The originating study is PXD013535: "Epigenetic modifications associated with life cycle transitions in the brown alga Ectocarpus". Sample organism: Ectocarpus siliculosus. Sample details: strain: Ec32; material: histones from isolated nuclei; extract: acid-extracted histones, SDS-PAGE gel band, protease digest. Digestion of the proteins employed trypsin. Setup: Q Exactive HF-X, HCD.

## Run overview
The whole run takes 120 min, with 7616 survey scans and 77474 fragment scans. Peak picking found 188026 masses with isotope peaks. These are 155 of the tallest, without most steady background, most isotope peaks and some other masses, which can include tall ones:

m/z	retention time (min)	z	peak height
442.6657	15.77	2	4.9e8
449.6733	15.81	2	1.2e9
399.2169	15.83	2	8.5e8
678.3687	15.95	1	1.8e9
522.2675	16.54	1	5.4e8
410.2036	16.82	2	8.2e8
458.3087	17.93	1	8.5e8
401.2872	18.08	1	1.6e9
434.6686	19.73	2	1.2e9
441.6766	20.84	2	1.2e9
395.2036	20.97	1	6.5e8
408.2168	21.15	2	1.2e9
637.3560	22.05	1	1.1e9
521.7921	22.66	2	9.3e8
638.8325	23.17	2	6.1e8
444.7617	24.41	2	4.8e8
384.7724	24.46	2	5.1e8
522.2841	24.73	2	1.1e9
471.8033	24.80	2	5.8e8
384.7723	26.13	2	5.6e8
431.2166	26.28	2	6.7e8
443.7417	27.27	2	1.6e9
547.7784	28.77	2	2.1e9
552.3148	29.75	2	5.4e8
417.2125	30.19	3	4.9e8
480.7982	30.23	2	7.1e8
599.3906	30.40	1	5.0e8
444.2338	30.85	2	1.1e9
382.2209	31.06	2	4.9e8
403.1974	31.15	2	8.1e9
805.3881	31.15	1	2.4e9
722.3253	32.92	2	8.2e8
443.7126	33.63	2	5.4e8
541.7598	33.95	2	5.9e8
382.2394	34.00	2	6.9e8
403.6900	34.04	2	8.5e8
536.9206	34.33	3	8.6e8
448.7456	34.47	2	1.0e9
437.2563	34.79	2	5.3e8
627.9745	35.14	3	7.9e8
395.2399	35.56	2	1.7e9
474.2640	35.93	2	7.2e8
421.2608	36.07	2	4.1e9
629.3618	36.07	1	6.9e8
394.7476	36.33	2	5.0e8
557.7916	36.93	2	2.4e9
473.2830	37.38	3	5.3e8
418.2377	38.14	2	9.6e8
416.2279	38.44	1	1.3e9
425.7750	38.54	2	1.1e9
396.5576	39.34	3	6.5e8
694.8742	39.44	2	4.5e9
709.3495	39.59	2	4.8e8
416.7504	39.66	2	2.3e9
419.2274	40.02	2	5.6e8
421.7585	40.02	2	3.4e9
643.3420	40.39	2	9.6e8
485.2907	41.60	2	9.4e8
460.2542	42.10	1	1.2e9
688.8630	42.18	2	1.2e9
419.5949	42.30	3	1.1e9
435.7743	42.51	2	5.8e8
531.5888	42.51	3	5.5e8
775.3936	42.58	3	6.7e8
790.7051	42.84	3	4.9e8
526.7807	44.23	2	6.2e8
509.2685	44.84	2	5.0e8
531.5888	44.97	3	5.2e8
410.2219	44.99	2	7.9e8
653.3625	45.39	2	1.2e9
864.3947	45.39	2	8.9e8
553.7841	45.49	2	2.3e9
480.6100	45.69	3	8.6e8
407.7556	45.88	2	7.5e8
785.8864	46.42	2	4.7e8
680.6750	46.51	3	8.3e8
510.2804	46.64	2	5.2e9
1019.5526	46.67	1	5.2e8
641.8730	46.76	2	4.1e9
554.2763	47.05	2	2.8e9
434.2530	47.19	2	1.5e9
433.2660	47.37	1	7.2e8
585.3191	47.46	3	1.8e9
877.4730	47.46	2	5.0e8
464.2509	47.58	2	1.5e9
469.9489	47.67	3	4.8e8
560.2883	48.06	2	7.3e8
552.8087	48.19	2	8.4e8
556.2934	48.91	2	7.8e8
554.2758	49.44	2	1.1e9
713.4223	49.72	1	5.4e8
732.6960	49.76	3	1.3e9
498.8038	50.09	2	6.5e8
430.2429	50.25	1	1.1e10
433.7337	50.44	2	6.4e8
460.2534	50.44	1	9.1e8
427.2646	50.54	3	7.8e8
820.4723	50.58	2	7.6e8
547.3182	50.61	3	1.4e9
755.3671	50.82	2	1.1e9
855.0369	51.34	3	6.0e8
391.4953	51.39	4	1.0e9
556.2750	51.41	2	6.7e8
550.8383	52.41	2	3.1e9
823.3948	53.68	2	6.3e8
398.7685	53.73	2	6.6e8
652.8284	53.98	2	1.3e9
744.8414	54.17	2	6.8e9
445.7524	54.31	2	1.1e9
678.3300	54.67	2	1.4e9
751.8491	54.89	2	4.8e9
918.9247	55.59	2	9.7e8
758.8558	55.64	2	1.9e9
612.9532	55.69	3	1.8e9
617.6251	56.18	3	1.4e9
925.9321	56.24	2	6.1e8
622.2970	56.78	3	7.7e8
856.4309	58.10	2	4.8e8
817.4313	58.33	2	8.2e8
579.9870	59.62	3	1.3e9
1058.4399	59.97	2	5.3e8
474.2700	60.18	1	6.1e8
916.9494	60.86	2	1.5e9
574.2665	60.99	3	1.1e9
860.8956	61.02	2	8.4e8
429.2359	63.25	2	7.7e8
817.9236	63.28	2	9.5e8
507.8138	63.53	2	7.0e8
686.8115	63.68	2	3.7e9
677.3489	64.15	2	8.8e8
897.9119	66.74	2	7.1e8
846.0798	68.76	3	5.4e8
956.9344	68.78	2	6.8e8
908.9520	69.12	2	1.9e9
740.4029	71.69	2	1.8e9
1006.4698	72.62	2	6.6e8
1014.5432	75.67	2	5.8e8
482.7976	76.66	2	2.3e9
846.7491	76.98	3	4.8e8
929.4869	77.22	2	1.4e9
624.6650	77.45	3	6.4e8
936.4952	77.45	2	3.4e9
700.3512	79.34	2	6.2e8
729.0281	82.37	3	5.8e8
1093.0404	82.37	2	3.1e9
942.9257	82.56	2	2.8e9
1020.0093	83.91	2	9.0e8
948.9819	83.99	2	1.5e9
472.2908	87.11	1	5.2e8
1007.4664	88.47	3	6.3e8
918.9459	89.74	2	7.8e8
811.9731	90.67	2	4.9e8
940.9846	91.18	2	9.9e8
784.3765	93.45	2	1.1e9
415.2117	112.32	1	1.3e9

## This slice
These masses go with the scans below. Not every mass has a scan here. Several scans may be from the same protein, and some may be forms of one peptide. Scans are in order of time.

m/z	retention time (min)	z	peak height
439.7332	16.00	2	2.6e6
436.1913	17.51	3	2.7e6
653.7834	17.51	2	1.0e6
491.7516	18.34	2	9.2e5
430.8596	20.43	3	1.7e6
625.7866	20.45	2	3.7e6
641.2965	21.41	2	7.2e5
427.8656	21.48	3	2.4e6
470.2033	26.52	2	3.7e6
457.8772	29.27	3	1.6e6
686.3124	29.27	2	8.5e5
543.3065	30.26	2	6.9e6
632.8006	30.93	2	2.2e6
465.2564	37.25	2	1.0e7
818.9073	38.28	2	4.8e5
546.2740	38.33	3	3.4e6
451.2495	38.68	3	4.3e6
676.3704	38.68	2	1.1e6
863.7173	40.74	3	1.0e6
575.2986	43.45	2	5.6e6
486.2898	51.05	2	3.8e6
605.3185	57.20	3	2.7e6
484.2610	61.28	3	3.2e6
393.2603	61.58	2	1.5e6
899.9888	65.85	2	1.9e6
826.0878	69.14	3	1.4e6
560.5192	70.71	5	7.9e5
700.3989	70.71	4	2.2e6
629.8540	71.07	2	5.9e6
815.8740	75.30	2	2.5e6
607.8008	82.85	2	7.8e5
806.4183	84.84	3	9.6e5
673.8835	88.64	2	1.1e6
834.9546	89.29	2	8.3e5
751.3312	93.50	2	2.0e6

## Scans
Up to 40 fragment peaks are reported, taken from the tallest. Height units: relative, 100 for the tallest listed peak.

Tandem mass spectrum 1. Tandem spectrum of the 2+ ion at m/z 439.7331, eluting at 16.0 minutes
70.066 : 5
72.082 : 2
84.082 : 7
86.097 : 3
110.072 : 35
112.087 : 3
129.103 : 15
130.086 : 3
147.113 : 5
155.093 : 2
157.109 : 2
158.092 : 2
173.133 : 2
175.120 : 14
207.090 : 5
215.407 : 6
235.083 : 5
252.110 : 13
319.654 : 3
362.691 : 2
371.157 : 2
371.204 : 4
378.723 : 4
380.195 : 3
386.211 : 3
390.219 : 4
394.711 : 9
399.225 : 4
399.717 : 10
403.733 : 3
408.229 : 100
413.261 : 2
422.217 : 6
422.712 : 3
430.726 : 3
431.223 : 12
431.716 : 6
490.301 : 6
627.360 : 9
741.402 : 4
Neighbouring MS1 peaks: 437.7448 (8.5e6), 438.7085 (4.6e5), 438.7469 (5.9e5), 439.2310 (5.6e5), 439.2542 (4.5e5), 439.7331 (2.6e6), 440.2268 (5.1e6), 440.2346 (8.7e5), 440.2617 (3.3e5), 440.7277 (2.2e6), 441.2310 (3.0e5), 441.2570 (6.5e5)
Labelled peaks: immonium H at 110.07; y(1) at 175.12; b(2) at 252.11; p-NH3++ at 431.22; y(5) at 627.36; y(4) at 490.30; b(2)-NH3 at 235.08; y(6) at 741.40; y(6)++ at 371.20; immonium R-NH3 at 112.09; p-H2O++ at 430.73; immonium L/I at 86.10; b(3)-H2O at 371.16; y(1)-NH3 at 158.09; y(6)-NH3++ at 362.69; y(1)-H2O at 157.11
Leading candidate: HNHTLTR
Certainty: 80%
Protein: PH domain-containing protein (Esi_0019_0156, D8LHB5), if the peptide is right

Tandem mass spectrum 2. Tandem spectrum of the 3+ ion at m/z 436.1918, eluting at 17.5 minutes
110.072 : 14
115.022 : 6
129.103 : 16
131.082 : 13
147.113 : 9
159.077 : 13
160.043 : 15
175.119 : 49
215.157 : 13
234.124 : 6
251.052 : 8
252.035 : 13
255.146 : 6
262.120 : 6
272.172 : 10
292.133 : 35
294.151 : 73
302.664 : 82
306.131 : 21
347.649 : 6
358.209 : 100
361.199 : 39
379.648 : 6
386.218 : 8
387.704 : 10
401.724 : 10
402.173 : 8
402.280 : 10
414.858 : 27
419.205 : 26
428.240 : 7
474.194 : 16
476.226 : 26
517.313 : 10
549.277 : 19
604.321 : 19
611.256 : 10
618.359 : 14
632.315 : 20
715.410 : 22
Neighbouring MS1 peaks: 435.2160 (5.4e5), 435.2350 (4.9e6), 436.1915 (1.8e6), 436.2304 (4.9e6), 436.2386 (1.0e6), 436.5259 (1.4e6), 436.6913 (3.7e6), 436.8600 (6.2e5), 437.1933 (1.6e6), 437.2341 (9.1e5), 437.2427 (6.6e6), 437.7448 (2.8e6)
Labelled peaks: y(1) at 175.12; p-CH4SO+++ at 414.86; b(5)++ at 306.13; y(5)-CH4SO at 632.32; y(4) at 549.28; b(4) at 474.19; immonium H at 110.07; b(5) at 611.26; y(2) at 272.17; y(3) at 386.22; y(2)-NH3 at 255.15; b(6)++ at 379.65
Leading candidate: SRDDHM(+15.99)YNPR
Certainty: 99%
Protein: PH domain-containing protein (Esi_0019_0156, D8LHB5)

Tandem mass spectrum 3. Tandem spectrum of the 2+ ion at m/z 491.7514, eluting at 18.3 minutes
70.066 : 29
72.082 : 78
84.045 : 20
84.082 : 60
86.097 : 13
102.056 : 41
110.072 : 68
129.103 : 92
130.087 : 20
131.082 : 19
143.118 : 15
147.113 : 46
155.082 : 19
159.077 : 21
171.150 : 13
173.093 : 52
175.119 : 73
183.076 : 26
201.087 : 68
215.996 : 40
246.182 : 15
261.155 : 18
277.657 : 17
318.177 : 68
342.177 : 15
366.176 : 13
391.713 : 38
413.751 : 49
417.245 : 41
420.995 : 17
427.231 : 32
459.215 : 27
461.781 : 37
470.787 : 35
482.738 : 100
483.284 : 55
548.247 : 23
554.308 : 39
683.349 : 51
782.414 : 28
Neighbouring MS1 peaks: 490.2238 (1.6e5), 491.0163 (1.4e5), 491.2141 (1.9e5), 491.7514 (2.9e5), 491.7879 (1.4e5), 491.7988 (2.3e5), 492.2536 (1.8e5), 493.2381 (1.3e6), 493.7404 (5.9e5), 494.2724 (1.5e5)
Labelled peaks: y(1)-H2O at 129.10; immonium V at 72.08; y(4) at 318.18; immonium H at 110.07; b(2) at 201.09; immonium K-NH3 at 84.08; a(2) at 173.09; y(7) at 683.35; y(1) at 147.11; a(1) at 102.06; y(5) at 417.25; y(6) at 554.31; y(8)++ at 391.71; y(9)++ at 427.23; y(8) at 782.41; b(2)-H2O at 183.08; b(5)-H2O at 548.25; immonium E-H2O at 84.05; y(1)-NH3 at 130.09; y(3) at 261.16; y(6)++ at 277.66; y(7)++ at 342.18; int VEH at 366.18
Leading candidate: EAVEHVGGGK
Certainty: 99%
Protein: Oxidoreductase, short chain dehydrogenase/reductase family (Esi_0041_0014, D8LMR3)

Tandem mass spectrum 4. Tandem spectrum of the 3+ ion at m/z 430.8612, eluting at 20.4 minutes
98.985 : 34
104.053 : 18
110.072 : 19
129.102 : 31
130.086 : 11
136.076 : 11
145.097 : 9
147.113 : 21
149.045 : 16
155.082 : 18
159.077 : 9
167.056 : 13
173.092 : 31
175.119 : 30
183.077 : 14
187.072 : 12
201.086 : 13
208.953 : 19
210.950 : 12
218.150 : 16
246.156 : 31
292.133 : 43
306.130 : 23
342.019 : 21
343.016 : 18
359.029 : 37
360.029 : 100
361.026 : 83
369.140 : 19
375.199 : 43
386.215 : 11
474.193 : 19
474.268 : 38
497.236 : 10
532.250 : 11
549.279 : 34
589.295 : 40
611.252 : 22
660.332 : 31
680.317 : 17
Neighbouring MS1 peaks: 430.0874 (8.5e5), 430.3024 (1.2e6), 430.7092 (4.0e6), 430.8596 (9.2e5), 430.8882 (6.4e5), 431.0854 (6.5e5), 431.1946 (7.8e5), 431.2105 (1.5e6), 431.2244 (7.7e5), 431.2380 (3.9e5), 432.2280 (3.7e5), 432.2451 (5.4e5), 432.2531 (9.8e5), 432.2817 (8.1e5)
Compared with scan 2, the neutral mass is about 15.99 Da lighter. Shared peaks include that scan's b(4), b(5), b(5)++, y(1), y(3) and y(4).
Labelled peaks: y(4) at 549.28; y(1) at 175.12; b(5)++ at 306.13; b(5) at 611.25; immonium H at 110.07; b(4) at 474.19; immonium M at 104.05; y(5) at 680.32; immonium Y at 136.08; y(3) at 386.22; y(4)-NH3 at 532.25
Leading candidate: SRDDHMYNPR
Certainty: 99%
Protein: PH domain-containing protein (Esi_0019_0156, D8LHB5)

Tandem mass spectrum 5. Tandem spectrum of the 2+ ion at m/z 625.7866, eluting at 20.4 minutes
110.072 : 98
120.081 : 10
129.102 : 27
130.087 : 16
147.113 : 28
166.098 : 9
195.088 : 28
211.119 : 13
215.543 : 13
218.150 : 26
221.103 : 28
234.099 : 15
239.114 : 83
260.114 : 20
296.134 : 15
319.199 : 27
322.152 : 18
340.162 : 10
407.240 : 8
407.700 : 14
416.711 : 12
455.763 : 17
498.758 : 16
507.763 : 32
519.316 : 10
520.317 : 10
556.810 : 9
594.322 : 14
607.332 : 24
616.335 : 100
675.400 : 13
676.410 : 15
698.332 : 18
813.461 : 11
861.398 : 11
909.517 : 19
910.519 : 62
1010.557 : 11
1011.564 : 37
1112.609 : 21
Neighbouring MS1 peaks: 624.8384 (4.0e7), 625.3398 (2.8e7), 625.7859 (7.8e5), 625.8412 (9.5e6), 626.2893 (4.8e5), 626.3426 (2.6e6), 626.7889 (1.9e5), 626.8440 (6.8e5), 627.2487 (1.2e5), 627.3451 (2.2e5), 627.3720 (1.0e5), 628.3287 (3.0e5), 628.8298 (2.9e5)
Labelled peaks: immonium H at 110.07; y(7) at 698.33; y(8) at 861.40; immonium F at 120.08
Leading candidate: FNQYGGSANHR
Certainty: 60%
Protein: PH domain-containing protein (Esi_0019_0156, D8LHB5), if the peptide is right
Likely interfering peptide: HTTPHGVTVTAK, charge 2, m/z 624.84; its peaks: y(1) at 147.11; y(2) at 218.15; b(2) at 239.11; y(3) at 319.20; b(3) at 340.16; y(5) at 519.32; y(7) at 675.40; y(9) at 909.52; y(10) at 1010.56

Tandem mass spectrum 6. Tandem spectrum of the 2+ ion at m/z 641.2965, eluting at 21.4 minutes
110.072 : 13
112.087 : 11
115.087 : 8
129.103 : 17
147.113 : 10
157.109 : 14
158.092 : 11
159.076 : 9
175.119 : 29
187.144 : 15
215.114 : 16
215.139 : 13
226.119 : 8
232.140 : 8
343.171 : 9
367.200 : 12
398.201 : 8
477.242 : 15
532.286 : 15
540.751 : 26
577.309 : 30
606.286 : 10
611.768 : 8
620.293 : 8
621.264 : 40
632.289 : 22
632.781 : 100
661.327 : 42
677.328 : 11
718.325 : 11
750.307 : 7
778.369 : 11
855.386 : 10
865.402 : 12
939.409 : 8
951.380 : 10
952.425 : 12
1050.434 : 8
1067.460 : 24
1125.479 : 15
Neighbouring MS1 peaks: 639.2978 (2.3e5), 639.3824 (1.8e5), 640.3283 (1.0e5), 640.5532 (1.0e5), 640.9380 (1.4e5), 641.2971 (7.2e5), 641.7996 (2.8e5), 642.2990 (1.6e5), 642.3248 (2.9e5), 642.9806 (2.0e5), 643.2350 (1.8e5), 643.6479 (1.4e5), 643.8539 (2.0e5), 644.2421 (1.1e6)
Labelled peaks: p-NH3++ at 632.78; y(7) at 661.33; b(5) at 621.26; y(1) at 175.12; p-H2O++ at 632.29; y(2)-NH3 at 215.11; y(11) at 1125.48; y(6) at 532.29; y(1)-H2O at 157.11; y(1)-NH3 at 158.09; immonium R-NH3 at 112.09; b(9) at 951.38; b(3) at 343.17; y(2) at 232.14; y(9) at 939.41; b(6) at 750.31
Leading candidate: RGEYDEGGSVGR
Certainty: 99%
Protein: PH domain-containing protein (Esi_0019_0156, D8LHB5)

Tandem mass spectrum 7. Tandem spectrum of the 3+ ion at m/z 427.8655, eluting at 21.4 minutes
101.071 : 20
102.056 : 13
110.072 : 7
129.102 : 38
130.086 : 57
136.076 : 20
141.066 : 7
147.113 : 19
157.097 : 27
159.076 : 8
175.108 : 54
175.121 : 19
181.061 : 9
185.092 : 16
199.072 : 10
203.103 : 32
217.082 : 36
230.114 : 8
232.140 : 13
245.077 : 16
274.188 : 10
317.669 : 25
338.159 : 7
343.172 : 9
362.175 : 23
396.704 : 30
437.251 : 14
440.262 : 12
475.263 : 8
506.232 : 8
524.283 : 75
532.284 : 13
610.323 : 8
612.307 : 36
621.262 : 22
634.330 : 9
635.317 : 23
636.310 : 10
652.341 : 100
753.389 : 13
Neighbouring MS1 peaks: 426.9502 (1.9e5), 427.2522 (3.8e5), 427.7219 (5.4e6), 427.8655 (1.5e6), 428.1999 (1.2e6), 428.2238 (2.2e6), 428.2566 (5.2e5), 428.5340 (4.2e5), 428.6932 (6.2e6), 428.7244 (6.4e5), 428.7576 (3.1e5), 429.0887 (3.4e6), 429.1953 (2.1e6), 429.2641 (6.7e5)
The same neutral mass as scan 6, in a different charge state and at about the same time. Shared peaks include that scan's b(3), b(5), y(1), y(2) and y(6).
Labelled peaks: b(5) at 621.26; immonium Y at 136.08; y(1) at 175.12; y(2) at 232.14; immonium E at 102.06; y(6) at 532.28; b(3) at 343.17; y(5) at 475.26; b(4) at 506.23
Leading candidate: RGEYDEGGSVGR
Certainty: 90%
Protein: PH domain-containing protein (Esi_0019_0156, D8LHB5)

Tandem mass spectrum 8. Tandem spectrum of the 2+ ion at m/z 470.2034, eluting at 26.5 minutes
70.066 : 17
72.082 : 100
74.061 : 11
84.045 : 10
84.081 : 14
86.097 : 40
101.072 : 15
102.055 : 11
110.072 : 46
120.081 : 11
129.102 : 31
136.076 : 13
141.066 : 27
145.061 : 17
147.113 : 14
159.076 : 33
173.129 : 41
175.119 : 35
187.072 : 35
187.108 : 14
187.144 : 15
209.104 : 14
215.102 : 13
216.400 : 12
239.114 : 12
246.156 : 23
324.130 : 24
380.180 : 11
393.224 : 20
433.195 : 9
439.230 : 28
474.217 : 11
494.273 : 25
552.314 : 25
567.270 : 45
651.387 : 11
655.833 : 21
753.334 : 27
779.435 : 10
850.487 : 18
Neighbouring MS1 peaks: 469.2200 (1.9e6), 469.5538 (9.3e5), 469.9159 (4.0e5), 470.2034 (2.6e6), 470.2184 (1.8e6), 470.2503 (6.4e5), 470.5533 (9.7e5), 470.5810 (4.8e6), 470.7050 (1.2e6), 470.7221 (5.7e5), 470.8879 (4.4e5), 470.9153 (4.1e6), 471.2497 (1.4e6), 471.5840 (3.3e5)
Labelled peaks: y(4) at 567.27; y(1) at 175.12; b(2) at 187.07; a(2) at 159.08; y(6) at 753.33; y(2) at 246.16; y(3) at 393.22; immonium E at 102.06; immonium F at 120.08; immonium E-H2O at 84.05
Leading candidate: ADGEC(+71.04)FAR
Certainty: 90%
Protein: PH domain-containing protein (Esi_0019_0156, D8LHB5)

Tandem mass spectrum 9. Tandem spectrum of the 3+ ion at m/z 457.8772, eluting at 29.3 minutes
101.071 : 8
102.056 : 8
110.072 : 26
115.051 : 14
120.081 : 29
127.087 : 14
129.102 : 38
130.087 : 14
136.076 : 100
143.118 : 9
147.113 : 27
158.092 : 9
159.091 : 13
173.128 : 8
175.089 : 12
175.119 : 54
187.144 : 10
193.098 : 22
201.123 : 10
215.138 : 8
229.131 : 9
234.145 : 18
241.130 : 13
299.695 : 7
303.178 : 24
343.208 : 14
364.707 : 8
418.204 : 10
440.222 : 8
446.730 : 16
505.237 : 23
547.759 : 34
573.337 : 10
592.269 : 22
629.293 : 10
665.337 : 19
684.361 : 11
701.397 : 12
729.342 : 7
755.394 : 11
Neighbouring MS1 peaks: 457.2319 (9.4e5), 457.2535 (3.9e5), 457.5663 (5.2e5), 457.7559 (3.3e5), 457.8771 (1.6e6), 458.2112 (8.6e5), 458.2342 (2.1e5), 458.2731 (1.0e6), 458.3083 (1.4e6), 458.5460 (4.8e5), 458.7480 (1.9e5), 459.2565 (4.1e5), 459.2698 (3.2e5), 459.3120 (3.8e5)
Labelled peaks: immonium Y at 136.08; y(1)-H2O at 129.10; y(10)++ at 547.76; y(1) at 147.11; immonium H at 110.07; y(2) at 234.15; y(8)++ at 446.73; b(2) at 115.05; y(1)-NH3 at 130.09; y(7) at 755.39; y(6) at 684.36; y(11)++ at 629.29
Leading candidate: GGYSDHASYSLSK
Certainty: 99%
Protein: Oxidoreductase, short chain dehydrogenase/reductase family (Esi_0041_0014, D8LMR3)
Likely interfering peptide: GSGHIVNISSDAGR, charge 3, m/z 457.23; its peaks: y(1) at 175.12; y(3) at 303.18; y(4) at 418.20; y(5) at 505.24; y(6) at 592.27; b(7) at 665.34

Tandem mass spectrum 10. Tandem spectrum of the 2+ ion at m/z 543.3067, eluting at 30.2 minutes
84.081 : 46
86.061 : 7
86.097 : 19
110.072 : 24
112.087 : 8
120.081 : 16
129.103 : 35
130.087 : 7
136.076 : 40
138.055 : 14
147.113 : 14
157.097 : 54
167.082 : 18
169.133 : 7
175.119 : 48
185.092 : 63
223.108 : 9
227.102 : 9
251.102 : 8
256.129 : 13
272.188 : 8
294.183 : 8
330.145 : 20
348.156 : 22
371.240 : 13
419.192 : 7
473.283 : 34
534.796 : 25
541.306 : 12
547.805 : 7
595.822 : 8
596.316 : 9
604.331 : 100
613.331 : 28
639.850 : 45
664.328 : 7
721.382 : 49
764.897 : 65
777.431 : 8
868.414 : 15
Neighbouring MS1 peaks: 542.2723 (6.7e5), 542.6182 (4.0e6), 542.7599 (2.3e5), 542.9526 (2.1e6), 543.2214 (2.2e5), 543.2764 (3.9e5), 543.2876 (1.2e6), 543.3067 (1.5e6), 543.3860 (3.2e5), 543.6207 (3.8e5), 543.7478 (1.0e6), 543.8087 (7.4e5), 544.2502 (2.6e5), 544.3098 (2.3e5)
Labelled peaks: y(1) at 175.12; y(4) at 473.28; b(5) at 613.33; p-NH3++ at 534.80; immonium L/I at 86.10; immonium R-NH3 at 112.09
Leading candidate: RVLEDLGQR
Certainty: 90%
Protein: PH domain-containing protein (Esi_0019_0156, D8LHB5)

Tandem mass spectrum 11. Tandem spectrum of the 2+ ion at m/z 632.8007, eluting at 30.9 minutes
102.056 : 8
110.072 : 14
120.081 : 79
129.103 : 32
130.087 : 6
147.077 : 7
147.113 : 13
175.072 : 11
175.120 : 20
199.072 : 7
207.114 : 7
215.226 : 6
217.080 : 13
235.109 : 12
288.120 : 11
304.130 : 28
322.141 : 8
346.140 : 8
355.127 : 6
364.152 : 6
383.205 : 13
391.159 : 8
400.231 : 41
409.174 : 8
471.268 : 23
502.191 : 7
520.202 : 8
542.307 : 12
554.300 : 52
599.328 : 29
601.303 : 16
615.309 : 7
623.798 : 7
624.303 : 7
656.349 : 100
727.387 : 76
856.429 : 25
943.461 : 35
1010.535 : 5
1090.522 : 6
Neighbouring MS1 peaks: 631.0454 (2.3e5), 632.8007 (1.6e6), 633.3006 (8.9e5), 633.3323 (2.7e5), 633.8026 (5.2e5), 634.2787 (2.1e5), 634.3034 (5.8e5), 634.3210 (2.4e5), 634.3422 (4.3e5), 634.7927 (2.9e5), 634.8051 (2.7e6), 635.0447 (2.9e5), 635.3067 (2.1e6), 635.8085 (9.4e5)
Labelled peaks: y(8) at 656.35; immonium F at 120.08; y(9) at 727.39; y(4) at 400.23; y(11) at 943.46; y(7) at 599.33; b(3)-H2O at 304.13; y(10) at 856.43; y(5) at 471.27; y(1) at 175.12; y(4)-NH3 at 383.21; int SF at 235.11; y(6) at 542.31; b(2) at 175.07; int SEA at 288.12; b(4)-H2O at 391.16; b(4) at 409.17; immonium E at 102.06; b(5)-H2O at 520.20; int FSE-H2O at 346.14; b(3) at 322.14; p-H2O++ isotope at 624.30; p-H2O++ at 623.80; a(2) at 147.08; int SF-CO at 207.11; int FSE at 364.15; y(12) at 1090.52
Leading candidate: SSFSEAGGAAPGAR
Certainty: 99%
Protein: 1,3-beta-glucan synthase (Esi_0193_0029, D7FPK0)

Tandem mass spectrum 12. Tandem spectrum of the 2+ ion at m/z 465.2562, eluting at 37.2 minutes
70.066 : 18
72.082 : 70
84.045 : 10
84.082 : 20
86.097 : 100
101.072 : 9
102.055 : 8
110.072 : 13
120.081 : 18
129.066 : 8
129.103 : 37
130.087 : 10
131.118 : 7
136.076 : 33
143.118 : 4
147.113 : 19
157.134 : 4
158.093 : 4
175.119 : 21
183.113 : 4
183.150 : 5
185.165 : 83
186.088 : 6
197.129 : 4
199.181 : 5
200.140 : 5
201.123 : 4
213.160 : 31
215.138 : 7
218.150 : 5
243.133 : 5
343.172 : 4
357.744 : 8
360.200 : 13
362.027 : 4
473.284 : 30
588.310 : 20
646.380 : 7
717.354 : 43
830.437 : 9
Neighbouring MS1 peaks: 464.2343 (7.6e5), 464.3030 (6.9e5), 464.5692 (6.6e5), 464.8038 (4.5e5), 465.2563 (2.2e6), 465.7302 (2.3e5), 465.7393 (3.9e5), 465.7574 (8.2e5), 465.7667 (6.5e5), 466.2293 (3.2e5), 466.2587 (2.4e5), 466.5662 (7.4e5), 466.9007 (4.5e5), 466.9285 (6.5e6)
Labelled peaks: immonium L/I at 86.10; a(2) at 185.17; immonium V at 72.08; y(6) at 717.35; b(2) at 213.16; y(4) at 473.28; y(1) at 175.12; y(5) at 588.31; y(3) at 360.20; immonium E-H2O at 84.05; y(7) at 830.44; immonium Q at 101.07; immonium E at 102.06; int LE-CO at 215.14; int GQ at 186.09; int LE at 243.13; y(3)-NH3 at 343.17; y(1)-NH3 at 158.09
Leading candidate: VLEDLGQR
Certainty: 99%
Protein: PH domain-containing protein (Esi_0019_0156, D8LHB5)

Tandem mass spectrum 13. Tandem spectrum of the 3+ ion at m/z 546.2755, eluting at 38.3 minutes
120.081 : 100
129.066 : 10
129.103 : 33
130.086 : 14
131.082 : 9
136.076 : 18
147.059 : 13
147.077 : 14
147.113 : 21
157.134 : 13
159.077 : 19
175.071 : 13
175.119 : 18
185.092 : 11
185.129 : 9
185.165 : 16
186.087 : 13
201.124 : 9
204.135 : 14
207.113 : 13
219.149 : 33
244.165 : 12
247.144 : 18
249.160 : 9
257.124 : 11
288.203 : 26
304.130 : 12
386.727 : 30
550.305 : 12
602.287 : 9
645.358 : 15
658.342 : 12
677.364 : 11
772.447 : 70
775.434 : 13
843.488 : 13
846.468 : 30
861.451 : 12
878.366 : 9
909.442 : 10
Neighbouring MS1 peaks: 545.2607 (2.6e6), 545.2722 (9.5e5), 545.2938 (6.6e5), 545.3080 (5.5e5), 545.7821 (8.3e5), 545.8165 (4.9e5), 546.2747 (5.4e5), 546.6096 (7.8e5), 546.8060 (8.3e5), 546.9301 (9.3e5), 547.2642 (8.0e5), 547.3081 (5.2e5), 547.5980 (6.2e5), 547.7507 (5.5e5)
Compared with scan 11, the neutral mass is about 372.22 Da heavier. Recurring here: scan 11's b(2). Shifted by that mass: scan 11's y(4) to 772.45 (y(7) here), y(5) to 843.49 (y(8) here).
Labelled peaks: immonium F at 120.08; y(7) at 772.45; y(1)-H2O at 129.10; y(7)++ at 386.73; y(1) at 147.11; a(2) at 147.08; y(1)-NH3 at 130.09; y(8) at 843.49; b(2) at 175.07; int AGG at 186.09; b(3)-H2O at 304.13; y(14)++ at 658.34; y(12)++ at 550.31; int AGGA at 257.12; int AG at 129.07
Leading candidate: SSFSEAGGAAPGARPFK
Certainty: 90%
Protein: 1,3-beta-glucan synthase (Esi_0193_0029, D7FPK0)

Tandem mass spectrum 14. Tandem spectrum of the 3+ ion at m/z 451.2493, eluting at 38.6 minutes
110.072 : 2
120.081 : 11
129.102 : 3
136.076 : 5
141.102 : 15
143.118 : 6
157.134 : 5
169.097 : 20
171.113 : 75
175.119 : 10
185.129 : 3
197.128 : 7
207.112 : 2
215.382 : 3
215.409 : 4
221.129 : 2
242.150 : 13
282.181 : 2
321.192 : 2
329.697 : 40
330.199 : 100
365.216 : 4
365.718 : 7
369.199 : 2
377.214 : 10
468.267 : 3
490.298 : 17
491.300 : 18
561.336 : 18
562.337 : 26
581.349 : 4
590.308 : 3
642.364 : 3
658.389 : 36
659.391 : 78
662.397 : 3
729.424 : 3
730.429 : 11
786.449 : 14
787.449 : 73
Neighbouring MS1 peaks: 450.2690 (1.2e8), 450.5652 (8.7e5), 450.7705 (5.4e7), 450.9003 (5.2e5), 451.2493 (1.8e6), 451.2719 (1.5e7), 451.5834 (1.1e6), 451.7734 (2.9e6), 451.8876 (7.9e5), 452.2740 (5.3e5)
Labelled peaks: y(1) at 175.12; a(2) at 157.13; y(5) at 581.35; b(2) at 185.13; y(4) at 468.27; y(3) at 369.20; immonium H at 110.07
Leading candidate: LAEEGATVLVHGR
Certainty: 90%
Protein: Oxidoreductase, short chain dehydrogenase/reductase family (Esi_0041_0014, D8LMR3)
Likely interfering peptide: IGAPALTTR, charge 2, m/z 450.27; its peaks: b(2) at 171.11; b(3) at 242.15; y(3) at 377.21; y(4) at 490.30; y(5) at 561.34; y(6) at 658.39; y(7) at 729.42; y(8) at 786.45

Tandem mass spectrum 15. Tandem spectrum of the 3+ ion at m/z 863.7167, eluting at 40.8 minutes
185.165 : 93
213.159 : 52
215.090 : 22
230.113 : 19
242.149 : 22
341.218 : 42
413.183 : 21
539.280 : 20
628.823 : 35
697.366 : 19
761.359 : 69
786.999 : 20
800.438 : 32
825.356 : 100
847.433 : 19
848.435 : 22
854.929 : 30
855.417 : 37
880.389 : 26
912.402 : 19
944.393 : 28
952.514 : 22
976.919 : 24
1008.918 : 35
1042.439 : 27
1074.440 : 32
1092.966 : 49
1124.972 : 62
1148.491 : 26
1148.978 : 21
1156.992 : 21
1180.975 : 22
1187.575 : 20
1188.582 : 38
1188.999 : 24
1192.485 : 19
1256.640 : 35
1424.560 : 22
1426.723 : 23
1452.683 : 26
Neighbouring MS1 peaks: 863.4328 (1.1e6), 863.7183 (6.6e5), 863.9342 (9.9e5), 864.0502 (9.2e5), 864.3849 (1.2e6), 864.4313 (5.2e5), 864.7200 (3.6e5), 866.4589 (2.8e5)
Labelled peaks: -
Leading candidate: no confident match

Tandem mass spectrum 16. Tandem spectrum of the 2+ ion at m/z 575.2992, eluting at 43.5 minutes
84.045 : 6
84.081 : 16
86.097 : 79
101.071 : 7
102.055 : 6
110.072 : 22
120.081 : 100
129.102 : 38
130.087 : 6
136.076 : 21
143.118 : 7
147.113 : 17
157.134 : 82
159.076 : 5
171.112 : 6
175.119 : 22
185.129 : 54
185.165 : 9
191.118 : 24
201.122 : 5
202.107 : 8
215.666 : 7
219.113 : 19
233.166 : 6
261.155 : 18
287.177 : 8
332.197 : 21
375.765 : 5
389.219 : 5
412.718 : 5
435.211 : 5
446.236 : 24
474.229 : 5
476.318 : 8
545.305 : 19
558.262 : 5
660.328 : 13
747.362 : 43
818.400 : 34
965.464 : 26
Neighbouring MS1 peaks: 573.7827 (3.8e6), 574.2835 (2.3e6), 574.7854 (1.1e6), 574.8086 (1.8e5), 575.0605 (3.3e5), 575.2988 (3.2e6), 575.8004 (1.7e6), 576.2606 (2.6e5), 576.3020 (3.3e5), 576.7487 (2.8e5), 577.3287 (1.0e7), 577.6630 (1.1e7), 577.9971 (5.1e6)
Labelled peaks: immonium F at 120.08; a(2) at 157.13; immonium L/I at 86.10; b(2) at 185.13; y(8) at 747.36; y(1)-H2O at 129.10; y(9) at 818.40; y(10) at 965.46; y(5) at 446.24; int FA-CO at 191.12; b(3) at 332.20; y(6) at 545.31; int FA at 219.11; y(3) at 261.16; y(1) at 147.11; immonium K-NH3 at 84.08; y(7) at 660.33; immonium Q at 101.07; immonium Q-NH3 at 84.05; y(1)-NH3 at 130.09; int AS at 159.08; y(10)-H2O++ at 474.23
Leading candidate: ALFASDVGQGGK
Certainty: 99%
Protein: 1,3-beta-glucan synthase (Esi_0193_0029, D7FPK0)

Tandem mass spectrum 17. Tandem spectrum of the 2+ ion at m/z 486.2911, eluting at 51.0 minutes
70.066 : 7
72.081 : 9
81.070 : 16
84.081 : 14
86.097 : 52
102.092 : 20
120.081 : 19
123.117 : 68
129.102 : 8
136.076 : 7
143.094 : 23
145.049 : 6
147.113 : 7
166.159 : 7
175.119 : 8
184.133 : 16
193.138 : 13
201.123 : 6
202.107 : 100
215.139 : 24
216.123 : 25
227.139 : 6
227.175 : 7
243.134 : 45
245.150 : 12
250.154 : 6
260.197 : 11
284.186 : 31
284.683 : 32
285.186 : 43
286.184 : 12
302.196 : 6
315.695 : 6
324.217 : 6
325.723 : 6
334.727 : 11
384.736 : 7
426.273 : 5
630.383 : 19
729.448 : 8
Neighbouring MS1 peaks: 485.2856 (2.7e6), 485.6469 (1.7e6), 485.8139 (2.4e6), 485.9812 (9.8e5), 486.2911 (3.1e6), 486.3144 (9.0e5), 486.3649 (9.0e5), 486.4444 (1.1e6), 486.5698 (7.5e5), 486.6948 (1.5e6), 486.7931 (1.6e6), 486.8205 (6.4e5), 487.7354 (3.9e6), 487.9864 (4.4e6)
Labelled peaks: immonium L/I at 86.10; b(2) at 243.13; a(2) at 215.14; y(6) at 630.38; immonium K-NH3 at 84.08; immonium V at 72.08; y(1)-H2O at 129.10; y(7) at 729.45; immonium P at 70.07; y(1) at 147.11; y(6)++ at 315.70
Leading candidate: IEVPLSSVK
Certainty: 90%
Protein: C2 domain-containing protein (Esi_0188_0034, D7FPC3)

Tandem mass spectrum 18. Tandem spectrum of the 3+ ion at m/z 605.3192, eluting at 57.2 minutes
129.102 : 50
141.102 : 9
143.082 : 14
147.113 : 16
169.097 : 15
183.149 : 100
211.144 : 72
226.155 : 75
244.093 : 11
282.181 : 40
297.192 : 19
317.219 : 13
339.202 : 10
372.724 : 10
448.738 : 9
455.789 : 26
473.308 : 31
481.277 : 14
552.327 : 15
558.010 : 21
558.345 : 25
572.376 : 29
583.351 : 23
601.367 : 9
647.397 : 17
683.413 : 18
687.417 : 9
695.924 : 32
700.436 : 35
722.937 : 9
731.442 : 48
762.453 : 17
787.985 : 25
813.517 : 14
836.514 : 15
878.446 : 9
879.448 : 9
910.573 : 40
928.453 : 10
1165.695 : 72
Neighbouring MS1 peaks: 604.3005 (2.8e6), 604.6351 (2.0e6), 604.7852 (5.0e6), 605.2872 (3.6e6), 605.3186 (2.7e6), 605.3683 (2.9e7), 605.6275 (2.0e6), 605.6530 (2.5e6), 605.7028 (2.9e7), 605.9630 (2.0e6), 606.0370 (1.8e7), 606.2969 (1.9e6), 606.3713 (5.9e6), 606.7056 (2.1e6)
Labelled peaks: y(5)-H2O at 583.35; y(5) at 601.37
Leading candidate: NSIRQEQEDLELALR
Certainty: 60%
Protein: PH domain-containing protein (Esi_0019_0156, D8LHB5), if the peptide is right
Likely interfering peptide: AAPLAPKPGTPLQVGVGLK, charge 3, m/z 605.37; its peaks: b(2) at 143.08; y(1) at 147.11; y(3) at 317.22; y(5) at 473.31; y(6) at 572.38; y(7) at 700.44; y(8) at 813.52; y(9) at 910.57; y(12) at 1165.70

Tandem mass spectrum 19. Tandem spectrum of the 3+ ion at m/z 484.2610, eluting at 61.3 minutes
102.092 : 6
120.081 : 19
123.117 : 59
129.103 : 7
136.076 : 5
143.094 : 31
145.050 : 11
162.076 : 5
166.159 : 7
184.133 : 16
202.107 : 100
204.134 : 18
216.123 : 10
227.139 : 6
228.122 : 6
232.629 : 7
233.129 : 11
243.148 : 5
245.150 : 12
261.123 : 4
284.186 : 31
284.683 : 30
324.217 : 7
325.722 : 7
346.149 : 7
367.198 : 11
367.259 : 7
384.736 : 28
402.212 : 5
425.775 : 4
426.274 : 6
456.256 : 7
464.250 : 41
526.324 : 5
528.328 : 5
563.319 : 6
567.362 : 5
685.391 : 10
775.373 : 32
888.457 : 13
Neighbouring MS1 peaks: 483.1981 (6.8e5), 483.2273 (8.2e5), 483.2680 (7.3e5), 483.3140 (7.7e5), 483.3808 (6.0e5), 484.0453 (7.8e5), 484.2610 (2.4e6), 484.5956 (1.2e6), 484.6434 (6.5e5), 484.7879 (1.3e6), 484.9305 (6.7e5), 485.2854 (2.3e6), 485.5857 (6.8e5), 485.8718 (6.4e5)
Labelled peaks: -
Leading candidate: unidentified

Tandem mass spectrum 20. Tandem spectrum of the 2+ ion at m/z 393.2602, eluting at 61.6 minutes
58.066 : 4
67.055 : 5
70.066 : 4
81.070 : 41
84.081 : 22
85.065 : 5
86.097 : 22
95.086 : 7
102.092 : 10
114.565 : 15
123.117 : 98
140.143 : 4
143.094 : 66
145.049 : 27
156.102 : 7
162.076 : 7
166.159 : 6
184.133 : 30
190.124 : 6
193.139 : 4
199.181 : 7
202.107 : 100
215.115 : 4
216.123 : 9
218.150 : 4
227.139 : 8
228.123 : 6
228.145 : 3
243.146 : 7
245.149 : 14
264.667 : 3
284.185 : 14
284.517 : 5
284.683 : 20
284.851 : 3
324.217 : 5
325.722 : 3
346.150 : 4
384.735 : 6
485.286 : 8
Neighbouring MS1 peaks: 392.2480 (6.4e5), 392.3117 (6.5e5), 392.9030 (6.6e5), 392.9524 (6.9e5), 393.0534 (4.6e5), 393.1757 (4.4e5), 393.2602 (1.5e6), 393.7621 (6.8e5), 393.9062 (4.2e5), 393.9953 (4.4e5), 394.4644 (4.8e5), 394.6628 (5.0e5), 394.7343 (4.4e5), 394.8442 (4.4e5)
Labelled peaks: -
Leading candidate: no peptide assigned

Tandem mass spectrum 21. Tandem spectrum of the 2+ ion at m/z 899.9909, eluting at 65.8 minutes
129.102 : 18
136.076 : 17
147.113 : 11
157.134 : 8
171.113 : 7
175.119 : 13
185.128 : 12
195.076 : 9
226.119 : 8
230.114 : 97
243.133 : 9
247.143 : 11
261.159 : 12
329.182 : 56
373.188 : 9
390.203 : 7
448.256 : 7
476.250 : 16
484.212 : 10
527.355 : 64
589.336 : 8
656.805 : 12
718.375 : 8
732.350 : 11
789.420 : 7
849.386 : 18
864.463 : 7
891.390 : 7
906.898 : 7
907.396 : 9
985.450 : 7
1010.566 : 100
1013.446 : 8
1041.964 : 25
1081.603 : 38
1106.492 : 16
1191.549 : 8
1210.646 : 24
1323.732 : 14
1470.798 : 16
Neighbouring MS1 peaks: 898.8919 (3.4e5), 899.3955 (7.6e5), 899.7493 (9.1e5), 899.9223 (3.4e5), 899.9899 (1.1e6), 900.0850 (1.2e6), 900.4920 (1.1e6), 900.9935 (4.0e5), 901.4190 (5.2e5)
Labelled peaks: y(10) at 1010.57; b(2) at 230.11; y(5) at 527.36; b(3) at 329.18; y(11) at 1081.60; y(12) at 1210.65; y(1)-H2O at 129.10; y(14) at 1470.80; b(4) at 476.25; y(13) at 1323.73; int FL at 261.16; int VF at 247.14; y(1) at 147.11; int PGNSQ at 484.21; int LE at 243.13; int QP at 226.12; b(6) at 718.38; b(5) at 589.34; int GL at 171.11; int FLE at 390.20; y(9)-H2O++ at 448.26; b(7) at 789.42
Leading candidate: TQVFLEAPGNSQPGLIK
Certainty: 99%
Protein: 1,3-beta-glucan synthase (Esi_0193_0029, D7FPK0)

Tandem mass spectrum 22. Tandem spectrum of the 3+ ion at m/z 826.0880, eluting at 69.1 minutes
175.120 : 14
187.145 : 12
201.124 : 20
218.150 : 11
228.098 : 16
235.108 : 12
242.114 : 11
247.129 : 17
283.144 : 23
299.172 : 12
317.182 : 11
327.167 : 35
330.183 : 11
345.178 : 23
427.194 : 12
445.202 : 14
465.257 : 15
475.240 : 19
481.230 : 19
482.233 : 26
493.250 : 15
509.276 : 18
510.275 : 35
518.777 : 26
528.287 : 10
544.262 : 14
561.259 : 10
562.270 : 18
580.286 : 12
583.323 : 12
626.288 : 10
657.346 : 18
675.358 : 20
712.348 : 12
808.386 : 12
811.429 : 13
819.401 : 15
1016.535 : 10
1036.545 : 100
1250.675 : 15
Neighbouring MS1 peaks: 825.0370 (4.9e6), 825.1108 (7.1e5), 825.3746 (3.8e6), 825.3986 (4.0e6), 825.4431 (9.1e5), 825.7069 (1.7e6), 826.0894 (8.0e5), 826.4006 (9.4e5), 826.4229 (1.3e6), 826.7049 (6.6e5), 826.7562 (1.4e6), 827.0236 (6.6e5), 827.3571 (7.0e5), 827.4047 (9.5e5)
Labelled peaks: y(9) at 1036.55; y(9)++ at 518.78; y(2)-NH3 at 201.12; y(11) at 1250.68; b(5) at 445.20; y(7) at 811.43; y(6) at 712.35; b(5)-H2O at 427.19; y(5) at 583.32; y(2) at 218.15; b(3)-H2O at 242.11; y(18)++ at 1016.54
Leading candidate: TGTANPVWNEGVTIPQVEHLDAK
Certainty: 90%
Protein: C2 domain-containing protein (Esi_0188_0034, D7FPC3)

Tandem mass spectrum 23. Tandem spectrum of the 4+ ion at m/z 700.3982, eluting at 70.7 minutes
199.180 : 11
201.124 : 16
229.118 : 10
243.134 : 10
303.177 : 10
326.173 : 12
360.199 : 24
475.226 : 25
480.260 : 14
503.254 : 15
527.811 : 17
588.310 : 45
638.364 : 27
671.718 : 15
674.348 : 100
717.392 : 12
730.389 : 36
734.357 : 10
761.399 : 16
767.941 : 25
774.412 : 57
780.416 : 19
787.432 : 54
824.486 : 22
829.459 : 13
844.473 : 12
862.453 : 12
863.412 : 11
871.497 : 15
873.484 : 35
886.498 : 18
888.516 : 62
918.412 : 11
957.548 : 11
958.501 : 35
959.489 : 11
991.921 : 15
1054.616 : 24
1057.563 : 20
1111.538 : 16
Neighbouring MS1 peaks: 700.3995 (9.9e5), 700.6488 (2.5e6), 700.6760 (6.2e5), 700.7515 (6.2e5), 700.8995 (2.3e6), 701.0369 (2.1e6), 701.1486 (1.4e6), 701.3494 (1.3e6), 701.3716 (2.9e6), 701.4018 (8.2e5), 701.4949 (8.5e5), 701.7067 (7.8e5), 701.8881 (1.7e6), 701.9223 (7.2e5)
Labelled peaks: y(7) at 674.35; b(16)++ at 888.52; y(8) at 787.43; b(17)+++ at 638.36; b(14)++ at 767.94; b(19)-NH3++ at 1054.62; b(15)++ at 824.49; y(9) at 886.50; y(2)-NH3 at 201.12; b(5) at 480.26
Leading candidate: GATHLYDVVIRPLVIQHVLPGSSQAK
Certainty: 90%
Protein: C2 domain-containing protein (Esi_0188_0034, D7FPC3)

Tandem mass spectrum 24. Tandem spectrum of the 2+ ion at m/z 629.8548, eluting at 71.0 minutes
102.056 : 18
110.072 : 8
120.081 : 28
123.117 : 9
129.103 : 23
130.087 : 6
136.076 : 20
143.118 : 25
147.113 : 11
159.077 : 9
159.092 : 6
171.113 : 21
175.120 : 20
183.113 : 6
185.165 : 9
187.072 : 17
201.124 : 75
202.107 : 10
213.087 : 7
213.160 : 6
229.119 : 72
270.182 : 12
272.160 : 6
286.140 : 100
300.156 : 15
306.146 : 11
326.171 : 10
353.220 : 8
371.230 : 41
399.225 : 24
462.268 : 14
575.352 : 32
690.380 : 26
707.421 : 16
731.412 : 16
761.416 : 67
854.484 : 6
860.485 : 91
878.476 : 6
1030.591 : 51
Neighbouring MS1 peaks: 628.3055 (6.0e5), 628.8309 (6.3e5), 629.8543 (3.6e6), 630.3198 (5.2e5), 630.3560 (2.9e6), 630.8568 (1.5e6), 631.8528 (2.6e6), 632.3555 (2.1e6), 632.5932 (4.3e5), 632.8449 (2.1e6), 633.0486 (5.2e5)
Labelled peaks: b(3) at 286.14; y(8) at 860.49; a(2) at 201.12; b(2) at 229.12; y(7) at 761.42; y(10) at 1030.59; a(4) at 371.23; y(5) at 575.35; y(6) at 690.38; int GI-CO at 143.12; b(4) at 399.23; int GI at 171.11; y(1) at 175.12; immonium E at 102.06; int EG at 187.07; int EGI at 300.16; y(4) at 462.27; int GIV at 270.18; int IV-CO at 185.17; int EG-CO at 159.08; int IV at 213.16
Leading candidate: VEGIVADLSSLR
Certainty: 99%
Protein: Oxidoreductase, short chain dehydrogenase/reductase family (Esi_0041_0014, D8LMR3)

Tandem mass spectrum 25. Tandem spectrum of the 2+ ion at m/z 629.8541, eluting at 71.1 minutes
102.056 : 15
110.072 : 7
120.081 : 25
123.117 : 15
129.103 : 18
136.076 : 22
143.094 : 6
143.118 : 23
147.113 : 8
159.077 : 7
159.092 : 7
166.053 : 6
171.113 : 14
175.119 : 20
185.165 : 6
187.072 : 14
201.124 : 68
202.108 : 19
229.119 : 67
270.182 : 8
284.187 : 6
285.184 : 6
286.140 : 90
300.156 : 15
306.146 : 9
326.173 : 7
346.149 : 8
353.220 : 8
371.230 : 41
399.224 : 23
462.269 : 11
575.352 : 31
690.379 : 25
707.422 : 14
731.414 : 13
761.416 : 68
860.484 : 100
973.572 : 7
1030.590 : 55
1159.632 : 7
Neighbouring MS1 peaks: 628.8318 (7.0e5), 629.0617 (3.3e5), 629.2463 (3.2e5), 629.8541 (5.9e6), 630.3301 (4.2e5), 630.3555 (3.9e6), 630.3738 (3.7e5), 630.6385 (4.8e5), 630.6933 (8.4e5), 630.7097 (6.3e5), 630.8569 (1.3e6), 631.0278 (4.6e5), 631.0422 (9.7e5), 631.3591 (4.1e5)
The same precursor as scan 24 and at about the same time. The peaks in common include that scan's b(4), y(1), y(4), y(5), y(6), y(7), y(8) and y(10).
Labelled peaks: y(8) at 860.48; b(3) at 286.14; y(7) at 761.42; a(2) at 201.12; b(2) at 229.12; y(10) at 1030.59; a(4) at 371.23; y(5) at 575.35; y(6) at 690.38; b(4) at 399.22; int GI-CO at 143.12; y(1) at 175.12; immonium E at 102.06; int EGI at 300.16; int GI at 171.11; int EG at 187.07; y(4) at 462.27; int GIV at 270.18; y(9) at 973.57; int EG-CO at 159.08; y(11) at 1159.63
Leading candidate: VEGIVADLSSLR
Certainty: 99%
Protein: Oxidoreductase, short chain dehydrogenase/reductase family (Esi_0041_0014, D8LMR3)

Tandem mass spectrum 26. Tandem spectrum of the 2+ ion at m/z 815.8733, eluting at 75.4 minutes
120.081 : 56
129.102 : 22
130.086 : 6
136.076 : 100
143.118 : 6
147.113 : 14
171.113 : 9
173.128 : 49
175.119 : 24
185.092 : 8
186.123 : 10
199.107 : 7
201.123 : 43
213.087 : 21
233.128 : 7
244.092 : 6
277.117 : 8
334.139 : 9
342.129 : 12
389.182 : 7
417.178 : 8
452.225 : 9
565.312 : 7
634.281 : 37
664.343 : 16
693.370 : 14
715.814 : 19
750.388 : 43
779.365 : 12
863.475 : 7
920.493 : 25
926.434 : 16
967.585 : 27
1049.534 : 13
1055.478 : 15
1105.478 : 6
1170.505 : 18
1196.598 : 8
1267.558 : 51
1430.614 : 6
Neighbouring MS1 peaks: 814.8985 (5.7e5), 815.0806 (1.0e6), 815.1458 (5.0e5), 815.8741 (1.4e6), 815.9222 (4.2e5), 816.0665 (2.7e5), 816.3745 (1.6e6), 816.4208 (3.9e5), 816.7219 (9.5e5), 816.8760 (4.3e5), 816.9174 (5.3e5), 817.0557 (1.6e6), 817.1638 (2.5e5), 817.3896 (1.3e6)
Labelled peaks: immonium Y at 136.08; immonium F at 120.08; y(10) at 1267.56; a(2) at 173.13; b(2) at 201.12; y(10)++ at 634.28; y(1) at 175.12; int PD at 213.09; y(11)++ at 715.81; y(9) at 1170.51; y(7) at 926.43; y(5) at 664.34; y(8) at 1055.48; y(6) at 779.37; int PDE at 342.13; int PD-CO at 185.09; int EF at 277.12; y(11) at 1430.61
Leading candidate: SIYPDEFDNFVER
Certainty: 99%
Protein: 1,3-beta-glucan synthase (Esi_0193_0029, D7FPK0)

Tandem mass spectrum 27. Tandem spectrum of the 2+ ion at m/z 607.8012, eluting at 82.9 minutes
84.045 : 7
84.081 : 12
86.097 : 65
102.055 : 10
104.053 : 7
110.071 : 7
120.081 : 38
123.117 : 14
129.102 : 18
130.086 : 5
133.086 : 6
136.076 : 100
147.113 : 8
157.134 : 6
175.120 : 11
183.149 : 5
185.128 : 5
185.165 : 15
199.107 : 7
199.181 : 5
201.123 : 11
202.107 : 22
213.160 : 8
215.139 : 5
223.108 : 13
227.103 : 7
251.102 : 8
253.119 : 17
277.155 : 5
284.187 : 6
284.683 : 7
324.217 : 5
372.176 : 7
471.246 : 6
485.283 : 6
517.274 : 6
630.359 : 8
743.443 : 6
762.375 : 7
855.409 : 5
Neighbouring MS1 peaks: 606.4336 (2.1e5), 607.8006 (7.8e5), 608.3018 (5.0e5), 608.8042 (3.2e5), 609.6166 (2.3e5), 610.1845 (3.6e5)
Labelled peaks: immonium Y at 136.08; immonium L/I at 86.10; immonium F at 120.08; y(2) at 253.12; a(2) at 185.17; int SY-CO at 223.11; int LS at 201.12; immonium E at 102.06; b(2) at 213.16; int SY at 251.10; immonium E-H2O at 84.05; int LEE at 372.18; b(4) at 471.25
Leading candidate: VLEELSGFSYA
Certainty: 90%
Protein: Oxidoreductase, short chain dehydrogenase/reductase family (Esi_0041_0014, D8LMR3)

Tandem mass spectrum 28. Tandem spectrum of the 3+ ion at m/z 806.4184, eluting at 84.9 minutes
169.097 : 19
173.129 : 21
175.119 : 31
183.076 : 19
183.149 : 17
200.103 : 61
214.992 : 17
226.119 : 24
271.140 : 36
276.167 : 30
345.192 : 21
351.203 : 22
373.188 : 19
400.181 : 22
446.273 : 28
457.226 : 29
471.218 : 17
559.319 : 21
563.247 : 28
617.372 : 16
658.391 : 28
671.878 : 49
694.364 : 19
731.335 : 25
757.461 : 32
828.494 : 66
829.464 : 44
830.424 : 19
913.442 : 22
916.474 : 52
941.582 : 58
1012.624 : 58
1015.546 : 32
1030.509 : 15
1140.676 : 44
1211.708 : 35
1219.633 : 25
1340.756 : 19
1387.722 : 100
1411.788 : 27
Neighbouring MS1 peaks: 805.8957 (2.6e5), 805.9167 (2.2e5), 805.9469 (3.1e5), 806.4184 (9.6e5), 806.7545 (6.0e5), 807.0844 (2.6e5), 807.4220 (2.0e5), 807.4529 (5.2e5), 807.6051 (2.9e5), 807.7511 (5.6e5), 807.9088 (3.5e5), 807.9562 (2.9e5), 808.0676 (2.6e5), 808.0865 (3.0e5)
Labelled peaks: y(13) at 1387.72; y(8) at 916.47; y(9) at 1015.55; y(1) at 175.12; b(6) at 563.25; y(11) at 1219.63; b(8) at 731.34; int GAP at 226.12; b(10)-H2O at 913.44; y(13)++ at 694.36; int PAGF at 373.19; b(11) at 1030.51
Leading candidate: VM(+15.99)STGAPAVTVPAGFVSPDLSELR
Certainty: 90%
Protein: C2 domain-containing protein (Esi_0188_0034, D7FPC3)
Likely interfering peptide: AQAEAQALAVVAEALR, charge 2, m/z 805.95; its peaks: b(2) at 200.10; b(3) at 271.14; b(4) at 400.18; b(5) at 471.22; y(5) at 559.32; y(6) at 658.39; y(7) at 757.46; y(8) at 828.49; y(9) at 941.58; y(11) at 1140.68; y(12) at 1211.71; y(13) at 1340.76; y(14) at 1411.79

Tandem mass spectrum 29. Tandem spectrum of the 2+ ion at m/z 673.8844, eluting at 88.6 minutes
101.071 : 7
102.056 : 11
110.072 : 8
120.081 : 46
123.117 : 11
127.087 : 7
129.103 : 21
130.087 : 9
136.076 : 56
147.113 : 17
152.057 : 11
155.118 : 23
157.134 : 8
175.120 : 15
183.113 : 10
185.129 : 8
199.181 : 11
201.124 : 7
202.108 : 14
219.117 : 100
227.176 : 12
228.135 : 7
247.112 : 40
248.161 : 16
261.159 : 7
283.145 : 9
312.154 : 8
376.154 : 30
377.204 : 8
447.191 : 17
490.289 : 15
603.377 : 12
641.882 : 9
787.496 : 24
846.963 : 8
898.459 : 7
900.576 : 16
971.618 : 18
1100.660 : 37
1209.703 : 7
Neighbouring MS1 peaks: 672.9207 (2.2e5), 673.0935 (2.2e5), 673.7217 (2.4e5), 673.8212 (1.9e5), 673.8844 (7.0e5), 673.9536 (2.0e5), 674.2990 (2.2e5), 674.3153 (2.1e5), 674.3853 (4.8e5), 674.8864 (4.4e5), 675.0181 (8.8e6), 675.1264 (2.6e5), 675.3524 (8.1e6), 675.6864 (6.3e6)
Labelled peaks: a(2) at 219.12; b(2) at 247.11; y(10) at 1100.66; b(3) at 376.15; y(7) at 787.50; y(1)-H2O at 129.10; y(9) at 971.62; y(1) at 147.11; b(4) at 447.19; y(8) at 900.58; y(2) at 248.16; y(4) at 490.29; y(5) at 603.38; int LL at 227.18; int LL-CO at 199.18; immonium E at 102.06; b(2)-CH4SO at 183.11; y(1)-NH3 at 130.09; p-CH4SO++ at 641.88; b(3)-CH4SO at 312.15; int AL at 185.13; int AL-CO at 157.13; y(3) at 377.20
Leading candidate: M(+15.99)VEALLALLETK
Certainty: 99%
Protein: 1,3-beta-glucan synthase (Esi_0193_0029, D7FPK0)

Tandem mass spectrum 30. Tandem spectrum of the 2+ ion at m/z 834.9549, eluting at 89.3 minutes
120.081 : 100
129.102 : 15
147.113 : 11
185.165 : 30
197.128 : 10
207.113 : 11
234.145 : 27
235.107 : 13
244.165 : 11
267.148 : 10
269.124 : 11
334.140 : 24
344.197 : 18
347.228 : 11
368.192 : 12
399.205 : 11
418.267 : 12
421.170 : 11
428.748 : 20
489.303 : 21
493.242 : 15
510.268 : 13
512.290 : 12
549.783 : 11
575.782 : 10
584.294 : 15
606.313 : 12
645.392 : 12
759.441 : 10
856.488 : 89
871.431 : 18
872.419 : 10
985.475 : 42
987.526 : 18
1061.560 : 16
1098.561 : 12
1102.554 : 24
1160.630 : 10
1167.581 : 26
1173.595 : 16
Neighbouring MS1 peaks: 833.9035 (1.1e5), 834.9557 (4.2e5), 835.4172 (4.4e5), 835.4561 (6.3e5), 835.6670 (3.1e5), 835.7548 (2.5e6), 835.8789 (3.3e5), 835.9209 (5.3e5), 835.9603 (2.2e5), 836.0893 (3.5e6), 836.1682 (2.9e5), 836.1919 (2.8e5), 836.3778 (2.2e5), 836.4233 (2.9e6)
Labelled peaks: immonium F at 120.08; b(3)-H2O at 344.20; y(9) at 1061.56; y(1)-H2O at 129.10; y(2) at 244.17; y(1) at 147.11; b(2)-H2O at 197.13; y(10) at 1160.63
Leading candidate: ITFFVNSLFVEQPK
Certainty: 90%
Protein: 1,3-beta-glucan synthase (Esi_0193_0029, D7FPK0)

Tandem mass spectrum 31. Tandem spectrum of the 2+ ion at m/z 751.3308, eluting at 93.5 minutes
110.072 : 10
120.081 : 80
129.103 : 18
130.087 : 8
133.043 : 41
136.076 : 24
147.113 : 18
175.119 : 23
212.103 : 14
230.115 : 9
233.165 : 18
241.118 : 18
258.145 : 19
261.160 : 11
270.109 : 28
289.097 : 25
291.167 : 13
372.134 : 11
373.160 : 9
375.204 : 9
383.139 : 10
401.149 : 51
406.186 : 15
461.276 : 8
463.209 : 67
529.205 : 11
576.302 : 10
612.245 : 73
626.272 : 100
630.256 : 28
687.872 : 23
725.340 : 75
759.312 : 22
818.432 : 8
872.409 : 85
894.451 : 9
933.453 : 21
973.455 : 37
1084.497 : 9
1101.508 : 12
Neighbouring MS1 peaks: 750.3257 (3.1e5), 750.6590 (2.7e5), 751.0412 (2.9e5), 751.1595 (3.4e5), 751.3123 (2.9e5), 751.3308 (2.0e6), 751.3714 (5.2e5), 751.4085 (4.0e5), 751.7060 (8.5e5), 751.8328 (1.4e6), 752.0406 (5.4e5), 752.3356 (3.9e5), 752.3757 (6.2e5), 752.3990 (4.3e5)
Labelled peaks: -
Leading candidate: no reliable match

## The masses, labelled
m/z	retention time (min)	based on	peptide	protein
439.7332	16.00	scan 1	HNHTLTR (uncertain)	PH domain-containing protein (D8LHB5), if the peptide is right
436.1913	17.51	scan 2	SRDDHM(+15.99)YNPR	PH domain-containing protein (D8LHB5)
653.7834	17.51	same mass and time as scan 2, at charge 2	SRDDHM(+15.99)YNPR	PH domain-containing protein (D8LHB5)
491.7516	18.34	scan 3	EAVEHVGGGK	Oxidoreductase, short chain dehydrogenase/reductase family (D8LMR3)
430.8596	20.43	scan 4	SRDDHMYNPR	PH domain-containing protein (D8LHB5)
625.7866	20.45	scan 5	FNQYGGSANHR (uncertain)	PH domain-containing protein (D8LHB5), if the peptide is right
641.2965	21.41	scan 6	RGEYDEGGSVGR	PH domain-containing protein (D8LHB5)
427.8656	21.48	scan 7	RGEYDEGGSVGR	PH domain-containing protein (D8LHB5)
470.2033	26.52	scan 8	ADGEC(+71.04)FAR	PH domain-containing protein (D8LHB5)
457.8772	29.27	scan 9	GGYSDHASYSLSK	Oxidoreductase, short chain dehydrogenase/reductase family (D8LMR3)
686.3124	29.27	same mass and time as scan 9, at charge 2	GGYSDHASYSLSK	Oxidoreductase, short chain dehydrogenase/reductase family (D8LMR3)
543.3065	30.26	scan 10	RVLEDLGQR	PH domain-containing protein (D8LHB5)
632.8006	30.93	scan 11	SSFSEAGGAAPGAR	1,3-beta-glucan synthase (D7FPK0)
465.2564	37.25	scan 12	VLEDLGQR	PH domain-containing protein (D8LHB5)
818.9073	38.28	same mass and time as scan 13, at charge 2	SSFSEAGGAAPGARPFK	1,3-beta-glucan synthase (D7FPK0)
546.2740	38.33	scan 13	SSFSEAGGAAPGARPFK	1,3-beta-glucan synthase (D7FPK0)
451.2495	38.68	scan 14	LAEEGATVLVHGR	Oxidoreductase, short chain dehydrogenase/reductase family (D8LMR3)
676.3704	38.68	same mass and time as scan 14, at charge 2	LAEEGATVLVHGR	Oxidoreductase, short chain dehydrogenase/reductase family (D8LMR3)
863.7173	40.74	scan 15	unlabelled	-
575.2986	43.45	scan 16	ALFASDVGQGGK	1,3-beta-glucan synthase (D7FPK0)
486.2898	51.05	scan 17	IEVPLSSVK	C2 domain-containing protein (D7FPC3)
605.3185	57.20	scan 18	NSIRQEQEDLELALR (uncertain)	PH domain-containing protein (D8LHB5), if the peptide is right
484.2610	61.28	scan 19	unlabelled	-
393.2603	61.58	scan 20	unlabelled	-
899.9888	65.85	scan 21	TQVFLEAPGNSQPGLIK	1,3-beta-glucan synthase (D7FPK0)
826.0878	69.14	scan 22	TGTANPVWNEGVTIPQVEHLDAK	C2 domain-containing protein (D7FPC3)
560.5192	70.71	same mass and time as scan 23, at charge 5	GATHLYDVVIRPLVIQHVLPGSSQAK	C2 domain-containing protein (D7FPC3)
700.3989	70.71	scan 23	GATHLYDVVIRPLVIQHVLPGSSQAK	C2 domain-containing protein (D7FPC3)
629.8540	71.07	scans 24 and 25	VEGIVADLSSLR	Oxidoreductase, short chain dehydrogenase/reductase family (D8LMR3)
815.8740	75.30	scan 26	SIYPDEFDNFVER	1,3-beta-glucan synthase (D7FPK0)
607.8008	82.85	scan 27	VLEELSGFSYA	Oxidoreductase, short chain dehydrogenase/reductase family (D8LMR3)
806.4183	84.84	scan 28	VM(+15.99)STGAPAVTVPAGFVSPDLSELR	C2 domain-containing protein (D7FPC3)
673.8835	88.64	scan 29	M(+15.99)VEALLALLETK	1,3-beta-glucan synthase (D7FPK0)
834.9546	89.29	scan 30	ITFFVNSLFVEQPK	1,3-beta-glucan synthase (D7FPK0)
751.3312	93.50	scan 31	unlabelled	-

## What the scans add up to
- Scans 2, 4, 6, 7, 8, 10 and 12: 5 peptides of PH domain-containing protein (Esi_0019_0156, D8LHB5). These scans cover residues 374-381, 410-419, 474-482 and 536-547 of its 581 residues. Scans 1, 5 and 18 may belong here too.
- Scans 3, 9, 14, 24, 25 and 27: 5 peptides of Oxidoreductase, short chain dehydrogenase/reductase family (Esi_0041_0014, D8LMR3). These scans cover residues 70-82, 89-98, 101-112, 202-214 and 305-315 of its 315 residues.
- Scans 11, 13, 16, 21, 26, 29 and 30: 7 peptides of 1,3-beta-glucan synthase (Esi_0193_0029, D7FPK0). These scans cover residues 820-831, 907-918, 947-963, 973-989, 997-1010 and 1060-1072 of its 1931 residues.
- Scans 17, 22, 23 and 28: 4 peptides of C2 domain-containing protein (Esi_0188_0034, D7FPC3). These scans cover residues 139-164, 204-227, 279-301 and 321-329 of its 362 residues.